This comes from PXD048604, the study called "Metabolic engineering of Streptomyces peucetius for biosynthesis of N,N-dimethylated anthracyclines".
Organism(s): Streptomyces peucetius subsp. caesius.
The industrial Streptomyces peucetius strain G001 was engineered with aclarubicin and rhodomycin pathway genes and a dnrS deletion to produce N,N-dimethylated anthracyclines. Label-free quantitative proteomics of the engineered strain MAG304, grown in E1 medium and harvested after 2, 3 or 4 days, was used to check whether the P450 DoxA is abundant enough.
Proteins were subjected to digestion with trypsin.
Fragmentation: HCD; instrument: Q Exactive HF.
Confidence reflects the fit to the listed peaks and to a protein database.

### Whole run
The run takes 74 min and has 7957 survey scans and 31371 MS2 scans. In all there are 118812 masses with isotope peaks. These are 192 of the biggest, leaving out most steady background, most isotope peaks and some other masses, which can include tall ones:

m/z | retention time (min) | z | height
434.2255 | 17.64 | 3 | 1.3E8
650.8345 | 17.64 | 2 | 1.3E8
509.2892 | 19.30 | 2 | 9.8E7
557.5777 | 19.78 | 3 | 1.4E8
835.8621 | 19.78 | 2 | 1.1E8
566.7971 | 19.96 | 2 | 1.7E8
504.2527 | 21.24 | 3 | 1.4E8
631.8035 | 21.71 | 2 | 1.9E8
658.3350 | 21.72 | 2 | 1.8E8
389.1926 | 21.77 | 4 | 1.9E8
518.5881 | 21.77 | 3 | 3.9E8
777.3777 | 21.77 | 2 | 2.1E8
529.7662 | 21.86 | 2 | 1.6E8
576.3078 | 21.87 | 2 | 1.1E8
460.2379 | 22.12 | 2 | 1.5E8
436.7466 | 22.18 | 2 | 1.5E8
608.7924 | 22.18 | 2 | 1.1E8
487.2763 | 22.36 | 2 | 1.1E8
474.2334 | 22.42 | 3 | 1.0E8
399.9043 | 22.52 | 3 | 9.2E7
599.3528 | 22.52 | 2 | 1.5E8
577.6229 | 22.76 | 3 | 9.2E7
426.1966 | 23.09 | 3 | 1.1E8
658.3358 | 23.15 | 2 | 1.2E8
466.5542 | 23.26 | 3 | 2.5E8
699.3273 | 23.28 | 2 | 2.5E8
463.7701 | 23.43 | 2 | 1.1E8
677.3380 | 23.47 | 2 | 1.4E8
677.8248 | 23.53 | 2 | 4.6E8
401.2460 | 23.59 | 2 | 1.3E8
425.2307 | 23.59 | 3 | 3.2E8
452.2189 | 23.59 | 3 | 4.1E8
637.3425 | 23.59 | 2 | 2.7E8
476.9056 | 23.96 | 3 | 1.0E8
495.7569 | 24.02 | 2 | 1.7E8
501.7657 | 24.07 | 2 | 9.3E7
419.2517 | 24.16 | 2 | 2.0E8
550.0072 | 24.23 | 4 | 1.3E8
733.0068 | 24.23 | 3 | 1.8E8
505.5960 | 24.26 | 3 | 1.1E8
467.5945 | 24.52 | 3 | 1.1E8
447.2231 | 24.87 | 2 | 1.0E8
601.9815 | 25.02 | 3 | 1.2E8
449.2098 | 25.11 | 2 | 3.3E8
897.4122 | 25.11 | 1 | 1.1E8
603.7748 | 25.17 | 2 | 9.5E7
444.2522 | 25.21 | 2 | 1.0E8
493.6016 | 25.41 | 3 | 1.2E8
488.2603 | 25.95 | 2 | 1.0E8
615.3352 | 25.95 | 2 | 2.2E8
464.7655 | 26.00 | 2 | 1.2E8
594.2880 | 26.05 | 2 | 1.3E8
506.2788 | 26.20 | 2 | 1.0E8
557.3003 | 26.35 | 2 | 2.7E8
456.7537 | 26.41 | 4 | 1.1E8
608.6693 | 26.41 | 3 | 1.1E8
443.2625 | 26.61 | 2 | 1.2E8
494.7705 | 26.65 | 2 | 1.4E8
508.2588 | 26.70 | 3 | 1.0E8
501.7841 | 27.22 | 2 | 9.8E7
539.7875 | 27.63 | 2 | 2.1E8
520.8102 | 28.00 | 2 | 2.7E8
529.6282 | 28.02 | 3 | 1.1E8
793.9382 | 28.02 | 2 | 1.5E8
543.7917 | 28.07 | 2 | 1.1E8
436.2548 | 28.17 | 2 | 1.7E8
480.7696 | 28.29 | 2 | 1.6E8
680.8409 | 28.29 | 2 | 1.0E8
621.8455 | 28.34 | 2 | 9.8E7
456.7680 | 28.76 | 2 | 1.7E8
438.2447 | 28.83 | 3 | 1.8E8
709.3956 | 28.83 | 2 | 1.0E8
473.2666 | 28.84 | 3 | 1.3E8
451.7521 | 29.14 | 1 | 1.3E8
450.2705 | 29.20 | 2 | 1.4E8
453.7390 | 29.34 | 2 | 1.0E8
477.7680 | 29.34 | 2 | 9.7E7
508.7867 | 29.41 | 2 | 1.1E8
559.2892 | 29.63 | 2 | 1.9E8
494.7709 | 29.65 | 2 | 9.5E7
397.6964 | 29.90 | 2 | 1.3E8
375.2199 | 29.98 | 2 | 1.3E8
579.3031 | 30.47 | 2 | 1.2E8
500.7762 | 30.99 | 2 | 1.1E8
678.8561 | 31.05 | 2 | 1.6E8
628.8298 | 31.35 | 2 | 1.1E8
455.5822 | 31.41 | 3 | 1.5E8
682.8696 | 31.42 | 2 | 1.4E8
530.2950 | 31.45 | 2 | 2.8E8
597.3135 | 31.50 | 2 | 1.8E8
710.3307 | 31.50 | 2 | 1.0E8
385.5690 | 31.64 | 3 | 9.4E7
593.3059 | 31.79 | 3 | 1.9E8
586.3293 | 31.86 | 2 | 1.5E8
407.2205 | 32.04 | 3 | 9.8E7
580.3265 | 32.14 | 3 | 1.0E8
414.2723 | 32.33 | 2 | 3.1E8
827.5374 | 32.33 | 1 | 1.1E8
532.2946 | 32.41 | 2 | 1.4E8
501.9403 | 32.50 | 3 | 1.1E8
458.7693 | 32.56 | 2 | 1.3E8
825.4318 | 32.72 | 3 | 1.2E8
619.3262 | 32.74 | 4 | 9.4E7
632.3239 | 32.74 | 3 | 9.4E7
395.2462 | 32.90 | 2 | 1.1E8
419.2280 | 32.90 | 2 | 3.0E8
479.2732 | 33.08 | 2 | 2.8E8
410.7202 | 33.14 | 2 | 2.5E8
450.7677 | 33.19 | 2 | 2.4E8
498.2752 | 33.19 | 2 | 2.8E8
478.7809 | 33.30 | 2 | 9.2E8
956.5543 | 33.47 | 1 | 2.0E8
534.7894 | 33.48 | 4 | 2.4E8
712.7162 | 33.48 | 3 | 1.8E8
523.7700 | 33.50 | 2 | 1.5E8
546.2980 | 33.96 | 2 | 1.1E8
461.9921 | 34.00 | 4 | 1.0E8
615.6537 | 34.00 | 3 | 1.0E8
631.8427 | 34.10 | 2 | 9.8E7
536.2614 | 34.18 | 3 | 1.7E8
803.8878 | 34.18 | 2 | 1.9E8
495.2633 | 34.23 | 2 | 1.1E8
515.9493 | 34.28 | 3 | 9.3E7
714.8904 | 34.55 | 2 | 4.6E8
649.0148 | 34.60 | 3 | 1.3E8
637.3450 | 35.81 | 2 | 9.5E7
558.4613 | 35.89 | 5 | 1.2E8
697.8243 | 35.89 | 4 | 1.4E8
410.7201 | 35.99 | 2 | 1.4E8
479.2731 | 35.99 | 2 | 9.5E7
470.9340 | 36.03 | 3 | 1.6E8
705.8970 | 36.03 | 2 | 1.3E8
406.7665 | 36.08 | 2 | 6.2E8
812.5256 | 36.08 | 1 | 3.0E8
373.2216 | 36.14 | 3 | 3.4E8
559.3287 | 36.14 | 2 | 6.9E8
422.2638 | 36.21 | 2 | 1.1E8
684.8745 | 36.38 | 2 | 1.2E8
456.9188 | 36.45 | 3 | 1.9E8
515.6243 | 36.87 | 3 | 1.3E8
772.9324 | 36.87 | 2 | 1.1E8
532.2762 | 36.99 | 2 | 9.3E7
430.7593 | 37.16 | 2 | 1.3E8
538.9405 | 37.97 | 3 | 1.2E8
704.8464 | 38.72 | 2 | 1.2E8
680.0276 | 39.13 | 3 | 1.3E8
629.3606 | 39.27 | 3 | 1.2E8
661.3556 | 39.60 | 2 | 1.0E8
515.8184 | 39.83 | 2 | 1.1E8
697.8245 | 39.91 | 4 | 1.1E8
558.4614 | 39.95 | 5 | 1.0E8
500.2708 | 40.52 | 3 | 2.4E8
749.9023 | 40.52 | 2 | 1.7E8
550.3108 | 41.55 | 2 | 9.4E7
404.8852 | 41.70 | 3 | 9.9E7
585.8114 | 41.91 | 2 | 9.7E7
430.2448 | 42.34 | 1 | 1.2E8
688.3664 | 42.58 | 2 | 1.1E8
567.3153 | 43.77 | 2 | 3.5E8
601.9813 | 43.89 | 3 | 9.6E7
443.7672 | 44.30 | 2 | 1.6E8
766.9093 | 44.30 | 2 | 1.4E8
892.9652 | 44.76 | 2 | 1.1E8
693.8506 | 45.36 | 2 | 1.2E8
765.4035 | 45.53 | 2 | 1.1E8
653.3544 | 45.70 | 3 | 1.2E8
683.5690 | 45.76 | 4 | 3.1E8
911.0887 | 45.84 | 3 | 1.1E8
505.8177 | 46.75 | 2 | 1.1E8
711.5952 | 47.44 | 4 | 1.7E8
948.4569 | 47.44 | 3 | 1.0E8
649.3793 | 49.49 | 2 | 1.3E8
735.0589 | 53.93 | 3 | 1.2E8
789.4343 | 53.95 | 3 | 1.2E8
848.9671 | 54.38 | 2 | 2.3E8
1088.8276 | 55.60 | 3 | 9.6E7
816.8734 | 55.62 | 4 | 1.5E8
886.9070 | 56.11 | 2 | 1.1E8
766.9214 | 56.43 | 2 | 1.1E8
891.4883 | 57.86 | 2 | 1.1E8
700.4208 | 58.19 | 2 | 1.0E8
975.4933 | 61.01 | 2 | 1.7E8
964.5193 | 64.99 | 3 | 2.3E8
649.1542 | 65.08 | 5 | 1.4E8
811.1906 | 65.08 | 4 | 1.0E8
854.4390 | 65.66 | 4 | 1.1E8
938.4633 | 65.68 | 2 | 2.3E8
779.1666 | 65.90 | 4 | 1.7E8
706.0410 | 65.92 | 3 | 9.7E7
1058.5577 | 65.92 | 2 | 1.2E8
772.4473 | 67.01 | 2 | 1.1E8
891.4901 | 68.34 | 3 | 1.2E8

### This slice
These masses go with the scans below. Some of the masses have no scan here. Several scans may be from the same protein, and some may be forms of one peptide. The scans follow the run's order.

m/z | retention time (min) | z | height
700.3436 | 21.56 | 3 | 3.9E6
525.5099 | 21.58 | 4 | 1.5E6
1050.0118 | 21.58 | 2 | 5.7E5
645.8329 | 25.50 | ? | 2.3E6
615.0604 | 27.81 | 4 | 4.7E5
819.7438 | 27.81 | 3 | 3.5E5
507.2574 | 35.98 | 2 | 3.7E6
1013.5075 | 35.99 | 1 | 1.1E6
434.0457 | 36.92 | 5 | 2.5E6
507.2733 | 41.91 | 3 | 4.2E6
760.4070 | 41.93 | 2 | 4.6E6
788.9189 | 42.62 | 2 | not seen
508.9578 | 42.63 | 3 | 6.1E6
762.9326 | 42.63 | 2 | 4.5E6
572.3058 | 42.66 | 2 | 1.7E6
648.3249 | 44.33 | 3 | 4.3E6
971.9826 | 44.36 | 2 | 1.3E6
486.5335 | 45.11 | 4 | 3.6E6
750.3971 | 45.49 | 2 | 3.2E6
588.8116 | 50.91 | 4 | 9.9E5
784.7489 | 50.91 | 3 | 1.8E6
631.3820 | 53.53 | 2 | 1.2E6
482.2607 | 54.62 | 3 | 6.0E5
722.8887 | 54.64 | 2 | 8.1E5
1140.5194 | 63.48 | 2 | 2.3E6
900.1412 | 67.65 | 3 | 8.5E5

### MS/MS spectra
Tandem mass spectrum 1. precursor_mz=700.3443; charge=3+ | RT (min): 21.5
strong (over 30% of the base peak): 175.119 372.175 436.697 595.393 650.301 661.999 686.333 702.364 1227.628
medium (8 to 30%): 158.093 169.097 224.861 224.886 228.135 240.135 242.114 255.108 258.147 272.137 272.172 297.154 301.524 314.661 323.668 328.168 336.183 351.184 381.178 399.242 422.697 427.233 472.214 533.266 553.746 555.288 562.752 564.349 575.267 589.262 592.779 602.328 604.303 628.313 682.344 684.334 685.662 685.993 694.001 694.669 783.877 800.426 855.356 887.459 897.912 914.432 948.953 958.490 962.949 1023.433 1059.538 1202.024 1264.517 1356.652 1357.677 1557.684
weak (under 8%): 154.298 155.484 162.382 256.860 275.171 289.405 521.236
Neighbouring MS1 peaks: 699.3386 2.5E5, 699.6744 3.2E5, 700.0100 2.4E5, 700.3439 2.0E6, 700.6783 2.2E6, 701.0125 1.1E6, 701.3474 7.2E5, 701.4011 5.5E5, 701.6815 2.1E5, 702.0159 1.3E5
Top hit: DRAERDEPATASVPAQTER (prob. 99%)
Marked peaks:
m/z 158.093: y1-NH3
m/z 169.097: internal-PA
m/z 175.119: y1
m/z 255.108: b2-NH3
m/z 272.137: b2
m/z 297.154: internal-PAQ
m/z 314.661: b5²⁺
m/z 351.184: y6²⁺
m/z 372.175: b6²⁺
m/z 436.697: b7²⁺
m/z 472.214: b4
m/z 533.266: y4
m/z 562.752: b10-NH3²⁺
m/z 604.303: y5
m/z 628.313: b5
m/z 650.301: b12²⁺
m/z 661.999: y18³⁺
m/z 684.334: y6-NH3
m/z 694.669: prec-NH3³⁺
m/z 783.877: b15²⁺
m/z 800.426: y7
m/z 855.356: b7-NH3
m/z 887.459: y8
m/z 914.432: y17²⁺
m/z 958.490: y9
m/z 962.949: b18²⁺
m/z 1023.433: b9-NH3
m/z 1059.538: y10
m/z 1227.628: y12
m/z 1356.652: y13

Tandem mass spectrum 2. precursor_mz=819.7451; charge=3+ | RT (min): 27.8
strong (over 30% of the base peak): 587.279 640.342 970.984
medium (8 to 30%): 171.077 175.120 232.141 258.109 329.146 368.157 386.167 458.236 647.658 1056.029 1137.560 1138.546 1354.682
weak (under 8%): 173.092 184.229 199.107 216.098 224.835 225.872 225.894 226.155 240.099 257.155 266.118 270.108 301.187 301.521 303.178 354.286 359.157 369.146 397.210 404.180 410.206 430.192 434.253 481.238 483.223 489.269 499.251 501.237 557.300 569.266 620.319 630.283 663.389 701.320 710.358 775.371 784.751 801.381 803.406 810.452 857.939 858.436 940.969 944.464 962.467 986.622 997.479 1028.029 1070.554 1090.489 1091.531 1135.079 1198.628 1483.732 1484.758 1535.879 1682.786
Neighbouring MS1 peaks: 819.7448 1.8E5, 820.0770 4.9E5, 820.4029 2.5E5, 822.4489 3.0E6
Top hit: STSAGIPEQQARPHPVVDEPEGR (prob. 99%)
Marked peaks:
m/z 171.077: b2-H2O
m/z 175.120: y1
m/z 216.098: internal-SAG
m/z 232.141: y2
m/z 258.109: b3-H2O
m/z 329.146: b4-H2O
m/z 386.167: b5-H2O
m/z 397.210: internal-GIPE
m/z 404.180: b5
m/z 458.236: y4
m/z 483.223: internal-PEQQ
m/z 499.251: y9²⁺
m/z 569.266: y5-H2O
m/z 587.279: y5
m/z 710.358: internal-PEQQAR
m/z 801.381: y7
m/z 857.939: y15²⁺
m/z 858.436: y15²⁺ 13C
m/z 962.467: y17-NH3²⁺
m/z 970.984: y17²⁺
m/z 1056.029: y19²⁺
m/z 1135.079: y21²⁺

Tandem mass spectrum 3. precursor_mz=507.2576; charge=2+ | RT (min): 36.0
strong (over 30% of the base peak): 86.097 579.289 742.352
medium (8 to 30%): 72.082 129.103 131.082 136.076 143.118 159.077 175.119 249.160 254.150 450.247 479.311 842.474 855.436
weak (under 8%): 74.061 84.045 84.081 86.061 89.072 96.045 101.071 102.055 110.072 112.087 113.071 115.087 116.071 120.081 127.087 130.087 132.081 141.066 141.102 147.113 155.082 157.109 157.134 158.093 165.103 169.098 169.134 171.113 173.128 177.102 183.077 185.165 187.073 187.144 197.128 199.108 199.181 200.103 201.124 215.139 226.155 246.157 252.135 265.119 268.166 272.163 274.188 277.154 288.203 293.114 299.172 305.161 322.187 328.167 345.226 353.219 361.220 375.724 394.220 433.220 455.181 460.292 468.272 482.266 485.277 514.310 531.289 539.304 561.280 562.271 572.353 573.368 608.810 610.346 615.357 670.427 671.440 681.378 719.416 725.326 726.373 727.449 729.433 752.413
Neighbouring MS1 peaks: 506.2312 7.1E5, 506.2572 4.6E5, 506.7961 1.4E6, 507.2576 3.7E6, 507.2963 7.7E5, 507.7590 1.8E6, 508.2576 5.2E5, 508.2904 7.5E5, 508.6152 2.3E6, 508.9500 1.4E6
Top hit: GTLYEQFR (prob. 99%)
Marked peaks:
m/z 74.061: T immonium
m/z 84.045: E-H2O immonium
m/z 86.097: L/I immonium
m/z 101.071: Q immonium
m/z 102.055: E immonium
m/z 112.087: R-NH3 immonium
m/z 120.081: F immonium
m/z 131.082: a2
m/z 136.076: Y immonium
m/z 141.066: b2-H2O
m/z 157.109: y1-H2O
m/z 158.093: y1-NH3
m/z 159.077: b2
m/z 175.119: y1
m/z 187.144: internal-TL-CO
m/z 197.128: internal-TL-H2O
m/z 215.139: internal-TL
m/z 249.160: internal-LY-CO
m/z 254.150: b3-H2O
m/z 265.119: internal-YE-CO
m/z 272.163: b3
m/z 277.154: internal-LY
m/z 293.114: internal-YE
m/z 305.161: y2-NH3
m/z 322.187: y2
m/z 433.220: y3-NH3
m/z 450.247: y3
m/z 561.280: y4-H2O
m/z 579.289: y4
m/z 725.326: y5-NH3
m/z 742.352: y5
m/z 855.436: y6

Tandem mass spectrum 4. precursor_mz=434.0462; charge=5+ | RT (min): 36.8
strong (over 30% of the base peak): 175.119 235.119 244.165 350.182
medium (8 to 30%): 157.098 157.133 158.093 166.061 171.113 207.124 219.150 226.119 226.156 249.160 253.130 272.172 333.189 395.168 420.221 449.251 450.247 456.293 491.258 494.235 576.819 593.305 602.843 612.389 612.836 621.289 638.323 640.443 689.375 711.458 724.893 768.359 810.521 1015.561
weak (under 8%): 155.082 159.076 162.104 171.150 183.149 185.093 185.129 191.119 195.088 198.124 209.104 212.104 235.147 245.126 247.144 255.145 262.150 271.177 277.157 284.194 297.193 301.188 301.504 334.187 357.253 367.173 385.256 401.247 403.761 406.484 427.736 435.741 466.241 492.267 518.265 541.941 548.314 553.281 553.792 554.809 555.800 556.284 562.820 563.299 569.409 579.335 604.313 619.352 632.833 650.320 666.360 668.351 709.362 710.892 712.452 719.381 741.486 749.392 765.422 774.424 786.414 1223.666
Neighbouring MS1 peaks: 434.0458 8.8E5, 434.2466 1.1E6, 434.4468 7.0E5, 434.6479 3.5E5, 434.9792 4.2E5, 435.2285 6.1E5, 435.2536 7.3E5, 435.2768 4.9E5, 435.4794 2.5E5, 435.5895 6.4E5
Top hit: none found

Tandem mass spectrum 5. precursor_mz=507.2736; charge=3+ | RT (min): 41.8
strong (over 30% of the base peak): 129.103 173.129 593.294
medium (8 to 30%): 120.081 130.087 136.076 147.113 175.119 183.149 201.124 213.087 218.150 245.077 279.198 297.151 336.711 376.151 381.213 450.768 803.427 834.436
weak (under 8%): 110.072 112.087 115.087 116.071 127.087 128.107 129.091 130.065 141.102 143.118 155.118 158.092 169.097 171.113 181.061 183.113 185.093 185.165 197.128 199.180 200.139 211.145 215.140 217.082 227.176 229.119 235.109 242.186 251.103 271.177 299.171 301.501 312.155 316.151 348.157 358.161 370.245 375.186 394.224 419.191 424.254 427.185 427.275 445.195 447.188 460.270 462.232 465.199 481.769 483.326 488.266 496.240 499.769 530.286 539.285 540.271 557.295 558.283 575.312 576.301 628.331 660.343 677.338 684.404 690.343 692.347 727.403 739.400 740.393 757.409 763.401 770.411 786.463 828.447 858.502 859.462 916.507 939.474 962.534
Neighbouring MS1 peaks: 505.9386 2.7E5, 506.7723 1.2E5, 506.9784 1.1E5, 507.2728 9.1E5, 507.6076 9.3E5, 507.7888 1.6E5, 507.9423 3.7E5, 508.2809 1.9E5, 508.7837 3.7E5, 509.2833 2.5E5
Top hit: SLDELKAAVPDYAK (prob. 99%)
Marked peaks:
m/z 129.103: y1-H2O
m/z 130.087: y1-NH3
m/z 136.076: Y immonium
m/z 143.118: internal-AV-CO
m/z 147.113: y1
m/z 171.113: internal-AV
m/z 173.129: a2
m/z 183.113: b2-H2O
m/z 185.093: internal-PD-CO
m/z 197.128: internal-VP
m/z 200.139: y2-H2O
m/z 201.124: b2
m/z 213.087: internal-PD
m/z 217.082: internal-DE-CO
m/z 218.150: y2
m/z 229.119: internal-LD
m/z 235.109: internal-YA
m/z 242.186: internal-LK
m/z 245.077: internal-DE
m/z 271.177: internal-KAA
m/z 297.151: y5²⁺
m/z 312.155: internal-VPD
m/z 316.151: b3
m/z 358.161: internal-LDE
m/z 370.245: internal-KAAV
m/z 376.151: internal-PDY
m/z 381.213: y3
m/z 427.185: b4-H2O
m/z 445.195: b4
m/z 447.188: internal-PDYA
m/z 481.769: y9²⁺
m/z 496.240: y4
m/z 530.286: a5
m/z 540.271: b5-H2O
m/z 558.283: b5
m/z 593.294: y5
m/z 660.343: y12²⁺
m/z 739.400: b7-H2O
m/z 757.409: b7
m/z 763.401: y7
m/z 828.447: b8
m/z 834.436: y8
m/z 962.534: y9

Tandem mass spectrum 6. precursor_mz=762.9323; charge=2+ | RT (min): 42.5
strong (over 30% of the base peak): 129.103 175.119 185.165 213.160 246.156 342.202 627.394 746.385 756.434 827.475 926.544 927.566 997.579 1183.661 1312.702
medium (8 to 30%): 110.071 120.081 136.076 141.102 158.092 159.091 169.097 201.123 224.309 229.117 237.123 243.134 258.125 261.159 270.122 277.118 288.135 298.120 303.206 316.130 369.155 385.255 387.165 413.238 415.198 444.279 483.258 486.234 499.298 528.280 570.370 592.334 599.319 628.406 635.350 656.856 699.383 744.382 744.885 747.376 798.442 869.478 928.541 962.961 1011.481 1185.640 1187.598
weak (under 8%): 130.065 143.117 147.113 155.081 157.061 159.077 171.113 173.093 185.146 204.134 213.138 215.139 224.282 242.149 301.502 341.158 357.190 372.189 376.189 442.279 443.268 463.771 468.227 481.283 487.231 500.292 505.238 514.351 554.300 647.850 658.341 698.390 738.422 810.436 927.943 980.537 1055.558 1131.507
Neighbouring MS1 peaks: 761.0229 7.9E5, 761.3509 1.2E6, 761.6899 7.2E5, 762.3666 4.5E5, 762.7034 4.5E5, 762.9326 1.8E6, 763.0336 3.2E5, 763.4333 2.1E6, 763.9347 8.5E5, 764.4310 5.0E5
Top hit: LVEWAVAEGGPIRK (prob. 99%)
Marked peaks:
m/z 129.103: y1-H2O
m/z 143.117: internal-AV-CO
m/z 147.113: y1
m/z 155.081: internal-GP
m/z 159.091: W immonium
m/z 171.113: internal-AV
m/z 185.165: a2
m/z 201.123: internal-VE-CO
m/z 213.160: b2
m/z 229.117: internal-VE
m/z 242.149: internal-AVA
m/z 258.125: internal-WA
m/z 288.135: internal-EW-CO
m/z 298.120: internal-EW-H2O
m/z 316.130: internal-EW
m/z 342.202: b3
m/z 357.190: internal-WAV
m/z 369.155: internal-EWA-H2O
m/z 387.165: internal-EWA
m/z 415.198: internal-VEW
m/z 463.771: y9²⁺
m/z 486.234: internal-VEWA
m/z 499.298: y10²⁺
m/z 528.280: b4
m/z 570.370: y5
m/z 592.334: y11²⁺
m/z 599.319: b5
m/z 627.394: y6
m/z 647.850: y12-H2O²⁺
m/z 656.856: y12²⁺
m/z 698.390: b6
m/z 738.422: y7-H2O
m/z 756.434: y7
m/z 827.475: y8
m/z 926.544: y9
m/z 997.579: y10
m/z 1183.661: y11
m/z 1312.702: y12

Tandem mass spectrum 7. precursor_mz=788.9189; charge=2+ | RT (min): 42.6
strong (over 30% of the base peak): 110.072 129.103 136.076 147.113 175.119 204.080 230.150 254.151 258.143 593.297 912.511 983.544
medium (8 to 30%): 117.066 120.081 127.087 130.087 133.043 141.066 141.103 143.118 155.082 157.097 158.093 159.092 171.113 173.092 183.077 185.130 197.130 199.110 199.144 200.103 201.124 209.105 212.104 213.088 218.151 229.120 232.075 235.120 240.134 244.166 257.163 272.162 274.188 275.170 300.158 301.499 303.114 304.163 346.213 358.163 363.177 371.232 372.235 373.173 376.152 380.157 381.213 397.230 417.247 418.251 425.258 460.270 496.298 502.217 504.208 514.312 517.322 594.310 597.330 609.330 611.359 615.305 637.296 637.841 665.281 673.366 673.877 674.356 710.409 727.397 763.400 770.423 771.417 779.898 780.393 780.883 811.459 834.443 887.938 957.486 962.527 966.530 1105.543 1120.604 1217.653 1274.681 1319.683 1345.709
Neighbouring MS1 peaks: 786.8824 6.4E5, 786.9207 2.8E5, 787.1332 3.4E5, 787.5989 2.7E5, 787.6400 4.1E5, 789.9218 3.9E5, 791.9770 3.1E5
Against scan 5, this peptide measures about 57.02 Da heavier. Shared peaks include that scan's y1, y2, y3, y5, y7, y8 and y9. Shifted by that mass: scan 5's b2 to 258.143, b3 to 373.173, b4 to 502.217, b5 to 615.305.
Top hit: (+57.02)-SLDELKAAVPDYAK (prob. 75%)
Marked peaks:
m/z 117.066: a1
m/z 129.103: y1-H2O
m/z 130.087: y1-NH3
m/z 136.076: Y immonium
m/z 147.113: y1
m/z 201.124: y2-NH3
m/z 218.151: y2
m/z 230.150: a2
m/z 240.134: b2-H2O
m/z 258.143: b2
m/z 358.163: internal-LDE
m/z 371.232: internal-ELK
m/z 373.173: b3
m/z 376.152: internal-PDY
m/z 381.213: y3
m/z 502.217: b4
m/z 593.297: y5
m/z 594.310: y11-NH3²⁺
m/z 615.305: b5
m/z 674.356: y6-H2O
m/z 763.400: y7
m/z 779.898: prec-H2O²⁺
m/z 780.393: prec-NH3²⁺
m/z 834.443: y8
m/z 962.527: y9
m/z 966.530: b9-H2O
m/z 1319.683: y12

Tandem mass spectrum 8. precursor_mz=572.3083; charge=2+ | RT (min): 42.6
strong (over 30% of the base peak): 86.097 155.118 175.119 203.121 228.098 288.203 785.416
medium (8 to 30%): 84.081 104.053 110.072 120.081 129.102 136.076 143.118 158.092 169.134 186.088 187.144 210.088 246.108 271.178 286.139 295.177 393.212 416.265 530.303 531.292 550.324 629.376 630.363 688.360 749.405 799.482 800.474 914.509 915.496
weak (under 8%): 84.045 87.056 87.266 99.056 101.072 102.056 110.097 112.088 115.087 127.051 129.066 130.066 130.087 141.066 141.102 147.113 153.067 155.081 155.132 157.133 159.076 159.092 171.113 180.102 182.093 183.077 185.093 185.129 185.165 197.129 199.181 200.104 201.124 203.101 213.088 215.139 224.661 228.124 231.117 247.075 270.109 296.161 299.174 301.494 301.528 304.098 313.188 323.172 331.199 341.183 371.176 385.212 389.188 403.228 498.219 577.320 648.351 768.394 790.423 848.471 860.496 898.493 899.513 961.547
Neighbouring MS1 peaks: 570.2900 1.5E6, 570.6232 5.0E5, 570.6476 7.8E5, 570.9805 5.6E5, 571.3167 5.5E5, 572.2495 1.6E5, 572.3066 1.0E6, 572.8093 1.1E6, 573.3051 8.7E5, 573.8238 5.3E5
Top hit: GSTLPN(+0.98)GIDLR (prob. 95%)
Marked peaks:
m/z 86.097: L/I immonium
m/z 112.088: R-NH3 immonium
m/z 127.051: b2-H2O
m/z 143.118: internal-GI-CO
m/z 158.092: y1-NH3
m/z 171.113: internal-GI
m/z 175.119: y1
m/z 185.093: internal-PN(+0.98)-CO
m/z 187.144: internal-TL-CO
m/z 197.129: internal-TL-H2O
m/z 213.088: internal-PN(+0.98)
m/z 215.139: internal-TL
m/z 228.098: b3-H2O
m/z 246.108: b3
m/z 270.109: internal-PN(+0.98)G
m/z 271.178: y2-NH3
m/z 286.139: internal-N(+0.98)GI
m/z 288.203: y2
m/z 341.183: b4-H2O
m/z 393.212: y7²⁺
m/z 403.228: y3
m/z 498.219: internal-PN(+0.98)GID
m/z 688.360: y6
m/z 768.394: y7-NH3
m/z 785.416: y7
m/z 898.493: y8

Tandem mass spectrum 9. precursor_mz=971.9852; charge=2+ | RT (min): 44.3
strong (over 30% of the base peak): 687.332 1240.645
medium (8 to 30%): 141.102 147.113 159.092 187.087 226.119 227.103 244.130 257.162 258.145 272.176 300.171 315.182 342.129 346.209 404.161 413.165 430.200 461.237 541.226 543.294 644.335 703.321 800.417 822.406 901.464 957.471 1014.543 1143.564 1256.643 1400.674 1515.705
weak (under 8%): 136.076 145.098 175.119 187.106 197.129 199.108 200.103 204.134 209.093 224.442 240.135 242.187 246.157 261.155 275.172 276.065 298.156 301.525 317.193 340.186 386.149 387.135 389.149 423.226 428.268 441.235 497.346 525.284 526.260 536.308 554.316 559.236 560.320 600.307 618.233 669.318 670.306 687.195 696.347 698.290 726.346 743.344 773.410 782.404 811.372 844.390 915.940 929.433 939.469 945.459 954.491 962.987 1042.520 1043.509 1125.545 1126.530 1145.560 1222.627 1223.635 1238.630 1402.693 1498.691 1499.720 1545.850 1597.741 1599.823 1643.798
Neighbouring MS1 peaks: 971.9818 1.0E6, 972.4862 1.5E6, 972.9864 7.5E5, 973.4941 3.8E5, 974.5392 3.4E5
Top hit: LWKDC(+57.02)PELTLPEDAQK (prob. 99%)
Marked peaks:
m/z 147.113: y1
m/z 159.092: W immonium
m/z 199.108: internal-PE-CO
m/z 200.103: internal-AQ
m/z 209.093: internal-PE-H2O
m/z 227.103: internal-PE
m/z 244.130: internal-KD
m/z 257.162: y2-H2O
m/z 258.145: y2-NH3
m/z 272.176: a2
m/z 275.172: y2
m/z 276.065: internal-DC(+57.02)
m/z 300.171: b2
m/z 315.182: internal-WK
m/z 340.186: internal-PEL
m/z 342.129: internal-PED
m/z 346.209: y3
m/z 387.135: internal-C(+57.02)PE
m/z 404.161: internal-KDC(+57.02)
m/z 413.165: internal-PEDA
m/z 428.268: b3
m/z 441.235: internal-PELT
m/z 461.237: y4
m/z 525.284: b4-H2O
m/z 541.226: internal-PEDAQ
m/z 543.294: b4
m/z 554.316: internal-PELTL
m/z 669.318: y6-H2O
m/z 670.306: y6-NH3
m/z 687.332: y6
m/z 703.321: b5
m/z 782.404: y7-H2O
m/z 800.417: y7
m/z 822.406: y14²⁺
m/z 901.464: y8
m/z 962.987: prec-H2O²⁺
m/z 1014.543: y9
m/z 1125.545: b9-H2O
m/z 1126.530: b9-NH3
m/z 1143.564: b9
m/z 1222.627: y11-H2O
m/z 1223.635: y11-H2O 13C
m/z 1238.630: b10-H2O
m/z 1240.645: y11
m/z 1256.643: b10
m/z 1400.674: y12
m/z 1515.705: y13
m/z 1643.798: y14

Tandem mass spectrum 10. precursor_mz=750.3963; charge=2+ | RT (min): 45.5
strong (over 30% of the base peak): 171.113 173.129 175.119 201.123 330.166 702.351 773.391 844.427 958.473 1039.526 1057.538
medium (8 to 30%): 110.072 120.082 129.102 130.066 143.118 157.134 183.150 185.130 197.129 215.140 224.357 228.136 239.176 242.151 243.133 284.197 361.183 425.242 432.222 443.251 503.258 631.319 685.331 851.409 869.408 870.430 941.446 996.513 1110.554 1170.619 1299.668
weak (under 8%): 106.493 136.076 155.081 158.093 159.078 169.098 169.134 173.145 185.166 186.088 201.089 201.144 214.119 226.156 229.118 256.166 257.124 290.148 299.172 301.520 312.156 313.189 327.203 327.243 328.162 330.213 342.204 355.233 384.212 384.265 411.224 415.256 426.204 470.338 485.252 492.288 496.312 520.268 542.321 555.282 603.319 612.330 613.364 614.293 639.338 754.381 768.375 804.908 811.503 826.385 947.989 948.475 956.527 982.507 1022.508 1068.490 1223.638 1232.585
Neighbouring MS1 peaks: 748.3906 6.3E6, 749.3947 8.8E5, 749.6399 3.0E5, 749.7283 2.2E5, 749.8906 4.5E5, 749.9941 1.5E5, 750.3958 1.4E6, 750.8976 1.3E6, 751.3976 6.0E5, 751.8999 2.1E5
Top hit: SIELVNAAAQAAADR (prob. 99%)
Marked peaks:
m/z 158.093: y1-NH3
m/z 173.129: a2
m/z 175.119: y1
m/z 186.088: internal-NA
m/z 201.123: b2
m/z 214.119: internal-VN
m/z 215.140: internal-IE-CO
m/z 243.133: internal-IE
m/z 257.124: internal-NAA
m/z 290.148: y2
m/z 312.156: b3-H2O
m/z 327.203: internal-LVN
m/z 328.162: internal-NAAA
m/z 330.166: b3
m/z 342.204: internal-ELV
m/z 361.183: y3
m/z 415.256: a4
m/z 425.242: b4-H2O
m/z 432.222: y4
m/z 443.251: b4
m/z 485.252: y5-H2O
m/z 503.258: y5
m/z 520.268: y11-H2O²⁺
m/z 542.321: b5
m/z 614.293: y6-NH3
m/z 631.319: y6
m/z 639.338: b6-NH3
m/z 685.331: y7-NH3
m/z 702.351: y7
m/z 773.391: y8
m/z 844.427: y9
m/z 941.446: y10-NH3
m/z 958.473: y10
m/z 1039.526: y11-H2O
m/z 1057.538: y11
m/z 1170.619: y12
m/z 1299.668: y13

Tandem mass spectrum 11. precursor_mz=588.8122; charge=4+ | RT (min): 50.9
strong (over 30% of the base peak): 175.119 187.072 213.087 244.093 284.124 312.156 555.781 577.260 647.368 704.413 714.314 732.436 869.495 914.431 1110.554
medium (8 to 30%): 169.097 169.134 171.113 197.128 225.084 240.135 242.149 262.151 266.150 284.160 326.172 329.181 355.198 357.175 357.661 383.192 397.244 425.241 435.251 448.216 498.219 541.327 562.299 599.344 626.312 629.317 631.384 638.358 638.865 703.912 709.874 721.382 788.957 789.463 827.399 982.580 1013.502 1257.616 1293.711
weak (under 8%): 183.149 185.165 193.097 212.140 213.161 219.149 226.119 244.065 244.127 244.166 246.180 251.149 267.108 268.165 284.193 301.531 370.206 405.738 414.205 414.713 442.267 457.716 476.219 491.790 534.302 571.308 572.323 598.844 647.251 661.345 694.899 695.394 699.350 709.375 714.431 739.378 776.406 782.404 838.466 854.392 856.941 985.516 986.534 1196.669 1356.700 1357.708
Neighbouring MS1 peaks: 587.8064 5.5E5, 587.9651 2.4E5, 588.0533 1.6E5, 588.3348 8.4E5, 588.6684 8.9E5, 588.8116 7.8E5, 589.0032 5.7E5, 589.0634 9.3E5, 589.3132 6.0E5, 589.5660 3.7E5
Top hit: ASVPADVDKIVFPVSIHEGESR (prob. 99%)
Marked peaks:
m/z 175.119: y1
m/z 240.135: b3-H2O
m/z 262.151: y2
m/z 266.150: internal-SVP-H2O
m/z 268.165: internal-VPA
m/z 284.124: internal-PAD
m/z 284.160: internal-SVP
m/z 355.198: b4
m/z 357.661: y6²⁺
m/z 383.192: internal-VPAD
m/z 397.244: internal-PVSI
m/z 414.205: y7²⁺
m/z 448.216: y4
m/z 457.716: y8²⁺
m/z 498.219: internal-PADVD
m/z 534.302: internal-PVSIH
m/z 555.781: y10²⁺
m/z 577.260: y5
m/z 626.312: internal-PADVDK
m/z 629.317: y11²⁺
m/z 714.314: y6
m/z 827.399: y7
m/z 856.941: y15²⁺
m/z 914.431: y8
m/z 1013.502: y9
m/z 1110.554: y10
m/z 1257.616: y11
m/z 1356.700: y12
m/z 1357.708: y12 13C

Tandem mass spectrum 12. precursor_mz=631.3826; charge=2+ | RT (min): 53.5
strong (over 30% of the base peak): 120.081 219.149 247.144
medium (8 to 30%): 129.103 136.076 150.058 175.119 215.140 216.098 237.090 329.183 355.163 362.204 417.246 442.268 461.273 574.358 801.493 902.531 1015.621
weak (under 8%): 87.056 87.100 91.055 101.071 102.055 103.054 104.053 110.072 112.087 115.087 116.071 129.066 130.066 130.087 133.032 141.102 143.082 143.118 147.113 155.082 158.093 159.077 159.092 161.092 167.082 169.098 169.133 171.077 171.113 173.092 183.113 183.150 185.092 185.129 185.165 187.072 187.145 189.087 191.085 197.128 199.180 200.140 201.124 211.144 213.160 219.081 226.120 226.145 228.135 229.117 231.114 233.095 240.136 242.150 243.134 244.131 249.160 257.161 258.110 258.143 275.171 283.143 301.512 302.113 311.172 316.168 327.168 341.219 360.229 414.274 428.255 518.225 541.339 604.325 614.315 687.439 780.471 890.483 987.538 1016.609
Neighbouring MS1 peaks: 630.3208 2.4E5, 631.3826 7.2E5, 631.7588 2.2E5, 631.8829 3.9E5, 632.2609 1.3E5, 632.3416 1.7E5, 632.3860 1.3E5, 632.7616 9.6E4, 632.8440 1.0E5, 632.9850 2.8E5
Top hit: FVITNIIVSQK (prob. 99%)
Marked peaks:
m/z 87.056: N immonium
m/z 101.071: Q immonium
m/z 120.081: F immonium
m/z 129.103: y1-H2O
m/z 130.087: y1-NH3
m/z 147.113: y1
m/z 185.165: internal-VI-CO
m/z 187.145: internal-IT-CO
m/z 197.128: internal-IT-H2O
m/z 200.140: internal-NI-CO
m/z 213.160: internal-VI
m/z 215.140: internal-IT
m/z 216.098: internal-TN
m/z 219.149: a2
m/z 228.135: internal-NI
m/z 247.144: b2
m/z 257.161: y2-H2O
m/z 258.143: y2-NH3
m/z 275.171: y2
m/z 311.172: internal-ITN-H2O
m/z 329.183: internal-ITN
m/z 341.219: internal-NII
m/z 360.229: b3
m/z 362.204: y3
m/z 442.268: internal-ITNI
m/z 461.273: b4
m/z 574.358: y5
m/z 687.439: y6
m/z 801.493: b7
m/z 902.531: y8
m/z 1015.621: y9

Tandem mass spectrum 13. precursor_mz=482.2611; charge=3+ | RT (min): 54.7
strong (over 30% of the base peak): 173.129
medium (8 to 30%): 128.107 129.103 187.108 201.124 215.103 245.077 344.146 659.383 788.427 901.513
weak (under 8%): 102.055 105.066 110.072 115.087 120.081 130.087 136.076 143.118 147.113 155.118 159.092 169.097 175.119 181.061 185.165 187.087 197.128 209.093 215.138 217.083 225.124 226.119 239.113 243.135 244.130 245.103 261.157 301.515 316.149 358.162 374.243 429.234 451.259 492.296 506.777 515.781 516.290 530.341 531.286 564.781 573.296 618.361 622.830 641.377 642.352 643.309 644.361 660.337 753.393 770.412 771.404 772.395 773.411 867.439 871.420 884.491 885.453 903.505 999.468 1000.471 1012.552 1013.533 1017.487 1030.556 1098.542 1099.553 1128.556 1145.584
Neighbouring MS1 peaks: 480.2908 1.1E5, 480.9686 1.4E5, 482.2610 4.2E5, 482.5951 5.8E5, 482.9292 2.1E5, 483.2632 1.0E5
Top hit: SIVDEIEERLNK (prob. 99%)
Marked peaks:
m/z 102.055: E immonium
m/z 129.103: y1-H2O
m/z 130.087: y1-NH3
m/z 147.113: y1
m/z 173.129: a2
m/z 187.108: internal-VD-CO
m/z 201.124: b2
m/z 215.103: internal-VD
m/z 215.138: internal-EI-CO
m/z 217.083: internal-DE-CO
m/z 225.124: internal-EI-H2O
m/z 243.135: internal-EI
m/z 244.130: y2-NH3
m/z 245.077: internal-DE
m/z 261.157: y2
m/z 344.146: internal-VDE
m/z 358.162: internal-DEI
m/z 374.243: y3
m/z 451.259: y7²⁺
m/z 506.777: y8-H2O²⁺
m/z 515.781: y8²⁺
m/z 530.341: y4
m/z 564.781: y9-NH3²⁺
m/z 573.296: y9²⁺
m/z 622.830: y10²⁺
m/z 641.377: y5-H2O
m/z 659.383: y5
m/z 770.412: y6-H2O
m/z 771.404: y6-NH3
m/z 788.427: y6
m/z 884.491: y7-NH3
m/z 901.513: y7
m/z 1012.552: y8-H2O
m/z 1013.533: y8-NH3
m/z 1030.556: y8
m/z 1128.556: y9-NH3
m/z 1145.584: y9

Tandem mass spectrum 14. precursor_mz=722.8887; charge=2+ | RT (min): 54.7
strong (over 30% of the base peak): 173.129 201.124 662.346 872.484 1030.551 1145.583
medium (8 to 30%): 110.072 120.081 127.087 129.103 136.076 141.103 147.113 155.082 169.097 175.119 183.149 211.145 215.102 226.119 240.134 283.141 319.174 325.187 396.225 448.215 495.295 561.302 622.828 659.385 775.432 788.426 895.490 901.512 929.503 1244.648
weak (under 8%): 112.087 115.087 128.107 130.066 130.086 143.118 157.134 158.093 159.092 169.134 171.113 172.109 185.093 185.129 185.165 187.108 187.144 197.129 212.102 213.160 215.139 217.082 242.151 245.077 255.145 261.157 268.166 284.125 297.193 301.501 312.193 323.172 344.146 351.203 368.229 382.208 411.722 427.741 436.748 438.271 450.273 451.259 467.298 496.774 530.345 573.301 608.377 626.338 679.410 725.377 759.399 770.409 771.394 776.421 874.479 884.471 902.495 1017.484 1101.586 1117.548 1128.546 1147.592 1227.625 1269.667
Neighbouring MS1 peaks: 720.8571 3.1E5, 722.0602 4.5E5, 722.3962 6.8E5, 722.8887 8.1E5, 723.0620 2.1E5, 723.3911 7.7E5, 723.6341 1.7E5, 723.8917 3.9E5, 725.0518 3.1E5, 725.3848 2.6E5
The same neutral mass as scan 13, in a different charge state and at about the same time. Recurring here: scan 13's y5, y6, y7, y7²⁺, y8, y9, y9²⁺ and y10²⁺.
Top hit: SIVDEIEERLNK (prob. 99%)
Marked peaks:
m/z 112.087: R-NH3 immonium
m/z 129.103: y1-H2O
m/z 130.086: y1-NH3
m/z 147.113: y1
m/z 173.129: a2
m/z 201.124: b2
m/z 261.157: y2
m/z 344.146: internal-VDE
m/z 451.259: y7²⁺
m/z 530.345: y4
m/z 573.301: y9²⁺
m/z 622.828: y10²⁺
m/z 659.385: y5
m/z 770.409: y6-H2O
m/z 771.394: y6-NH3
m/z 788.426: y6
m/z 901.512: y7
m/z 1030.551: y8
m/z 1128.546: y9-NH3
m/z 1145.583: y9
m/z 1227.625: y10-NH3
m/z 1244.648: y10
Probably mixed in: LGPGAVLATDPAATGPLTIESGR, 3+, precursor 722.06. Ions: b2 171.113, y1 175.119, b3 268.166, y3 319.174, b4 325.187, b5 396.225, y4 448.215, b6 495.295, y5 561.302, b7 608.377, y6 662.346, y7 775.432, y8 872.484, b10 895.490, y9 929.503, y11 1101.586

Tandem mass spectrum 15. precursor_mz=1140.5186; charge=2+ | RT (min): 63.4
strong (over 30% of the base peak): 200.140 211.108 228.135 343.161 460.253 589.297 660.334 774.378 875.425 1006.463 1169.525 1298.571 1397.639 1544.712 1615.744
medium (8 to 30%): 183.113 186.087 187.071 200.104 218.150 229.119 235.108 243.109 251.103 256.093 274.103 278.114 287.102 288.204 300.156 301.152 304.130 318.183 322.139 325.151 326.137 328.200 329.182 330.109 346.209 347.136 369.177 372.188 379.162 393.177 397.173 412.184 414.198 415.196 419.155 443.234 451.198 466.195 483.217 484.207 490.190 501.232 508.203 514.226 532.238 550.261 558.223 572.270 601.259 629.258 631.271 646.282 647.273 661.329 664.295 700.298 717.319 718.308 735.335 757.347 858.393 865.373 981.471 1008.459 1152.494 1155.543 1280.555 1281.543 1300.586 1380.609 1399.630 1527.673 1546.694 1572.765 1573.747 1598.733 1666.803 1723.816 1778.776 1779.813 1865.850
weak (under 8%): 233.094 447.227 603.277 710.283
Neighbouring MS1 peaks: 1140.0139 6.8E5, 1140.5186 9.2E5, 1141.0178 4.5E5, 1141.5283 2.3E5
Top hit: not identified

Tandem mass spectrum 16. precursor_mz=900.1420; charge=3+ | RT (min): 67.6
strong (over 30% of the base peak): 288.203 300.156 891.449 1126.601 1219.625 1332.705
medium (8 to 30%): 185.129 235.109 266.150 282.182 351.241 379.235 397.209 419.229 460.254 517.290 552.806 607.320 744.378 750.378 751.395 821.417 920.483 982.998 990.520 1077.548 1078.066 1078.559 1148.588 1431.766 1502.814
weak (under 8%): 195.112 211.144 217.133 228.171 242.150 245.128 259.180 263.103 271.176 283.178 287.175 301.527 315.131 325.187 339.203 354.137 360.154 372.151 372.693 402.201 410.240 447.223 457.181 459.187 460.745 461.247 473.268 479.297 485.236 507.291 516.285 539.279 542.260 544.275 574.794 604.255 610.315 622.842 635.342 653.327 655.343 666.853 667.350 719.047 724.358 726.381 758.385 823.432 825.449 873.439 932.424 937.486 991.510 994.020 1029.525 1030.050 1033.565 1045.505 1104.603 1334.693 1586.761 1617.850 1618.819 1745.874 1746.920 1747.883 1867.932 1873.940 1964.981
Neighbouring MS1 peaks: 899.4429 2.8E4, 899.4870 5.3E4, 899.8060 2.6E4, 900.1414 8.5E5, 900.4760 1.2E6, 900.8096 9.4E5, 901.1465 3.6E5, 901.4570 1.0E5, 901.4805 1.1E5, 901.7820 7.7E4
Top hit: LADFPPAIGAGADAVLAASVFHFGDLR (prob. 99%)
Marked peaks:
m/z 185.129: b2
m/z 195.112: internal-PP
m/z 217.133: internal-FP-CO
m/z 235.109: internal-DF-CO
m/z 242.150: internal-AIG
m/z 245.128: internal-FP
m/z 263.103: internal-DF
m/z 266.150: internal-PPA
m/z 271.176: y2-NH3
m/z 282.182: internal-PAI
m/z 288.203: y2
m/z 300.156: b3
m/z 315.131: internal-AGAD
m/z 339.203: internal-PAIG
m/z 360.154: internal-DFP
m/z 372.693: y6²⁺
m/z 379.235: internal-PPAI
m/z 410.240: internal-PAIGA
m/z 419.229: a4
m/z 447.223: b4
m/z 457.181: internal-HFGD
m/z 460.254: y4
m/z 507.291: internal-PPAIGA
m/z 516.285: a5
m/z 539.279: y9²⁺
m/z 544.275: b5
m/z 574.794: y10²⁺
m/z 607.320: y5
m/z 610.315: y11²⁺
m/z 666.853: y12²⁺
m/z 667.350: y12²⁺ 13C
m/z 726.381: y6-H2O
m/z 744.378: y6
m/z 825.449: b8
m/z 873.439: y17²⁺
m/z 891.449: y7
m/z 937.486: y19²⁺
m/z 990.520: y8
m/z 994.020: y20²⁺
m/z 1029.525: y21²⁺
m/z 1077.548: y9
m/z 1078.066: y22²⁺
m/z 1078.559: y22²⁺ 13C
m/z 1126.601: y23²⁺
m/z 1148.588: y10
m/z 1219.625: y11
m/z 1332.705: y12
m/z 1431.766: y13
m/z 1502.814: y14
m/z 1617.850: y15
m/z 1745.874: y17
m/z 1873.940: y19

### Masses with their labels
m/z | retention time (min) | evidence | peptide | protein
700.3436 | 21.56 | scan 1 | DRAERDEPATASVPAQTER | -
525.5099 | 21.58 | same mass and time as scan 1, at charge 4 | DRAERDEPATASVPAQTER | -
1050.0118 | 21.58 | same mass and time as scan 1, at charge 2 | DRAERDEPATASVPAQTER | -
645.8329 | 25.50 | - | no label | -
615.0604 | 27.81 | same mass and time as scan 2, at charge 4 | STSAGIPEQQARPHPVVDEPEGR | RNA polymerase sigma factor SigF (A0ABY6IID1)
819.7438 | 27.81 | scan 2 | STSAGIPEQQARPHPVVDEPEGR | RNA polymerase sigma factor SigF (A0ABY6IID1)
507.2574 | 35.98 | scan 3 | GTLYEQFR | -
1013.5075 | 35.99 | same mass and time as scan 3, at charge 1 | GTLYEQFR | -
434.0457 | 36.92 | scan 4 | no label | -
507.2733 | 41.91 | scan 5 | SLDELKAAVPDYAK | -
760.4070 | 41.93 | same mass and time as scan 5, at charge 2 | SLDELKAAVPDYAK | -
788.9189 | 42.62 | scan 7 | (+57.02)-SLDELKAAVPDYAK (uncertain) | -
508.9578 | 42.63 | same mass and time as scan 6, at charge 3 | LVEWAVAEGGPIRK | -
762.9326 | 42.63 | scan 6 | LVEWAVAEGGPIRK | -
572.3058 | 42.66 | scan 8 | GSTLPN(+0.98)GIDLR | -
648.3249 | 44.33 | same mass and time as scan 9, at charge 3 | LWKDC(+57.02)PELTLPEDAQK | rsfS
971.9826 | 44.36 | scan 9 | LWKDC(+57.02)PELTLPEDAQK | rsfS
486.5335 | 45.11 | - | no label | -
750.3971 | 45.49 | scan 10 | SIELVNAAAQAAADR | rsfS
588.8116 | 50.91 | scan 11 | ASVPADVDKIVFPVSIHEGESR | -
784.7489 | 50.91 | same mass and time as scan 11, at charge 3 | ASVPADVDKIVFPVSIHEGESR | -
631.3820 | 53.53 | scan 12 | FVITNIIVSQK | -
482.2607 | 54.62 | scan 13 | SIVDEIEERLNK | rsfS
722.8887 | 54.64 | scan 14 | SIVDEIEERLNK | rsfS
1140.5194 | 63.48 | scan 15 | no label | -
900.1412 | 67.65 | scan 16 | LADFPPAIGAGADAVLAASVFHFGDLR | -

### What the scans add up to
- Scans 9, 10, 13 and 14: 3 peptides of Ribosomal silencing factor RsfS (rsfS, A0ABY6IHI9). These scans cover residues 7-21, 54-65 and 108-123 of its 144 residues.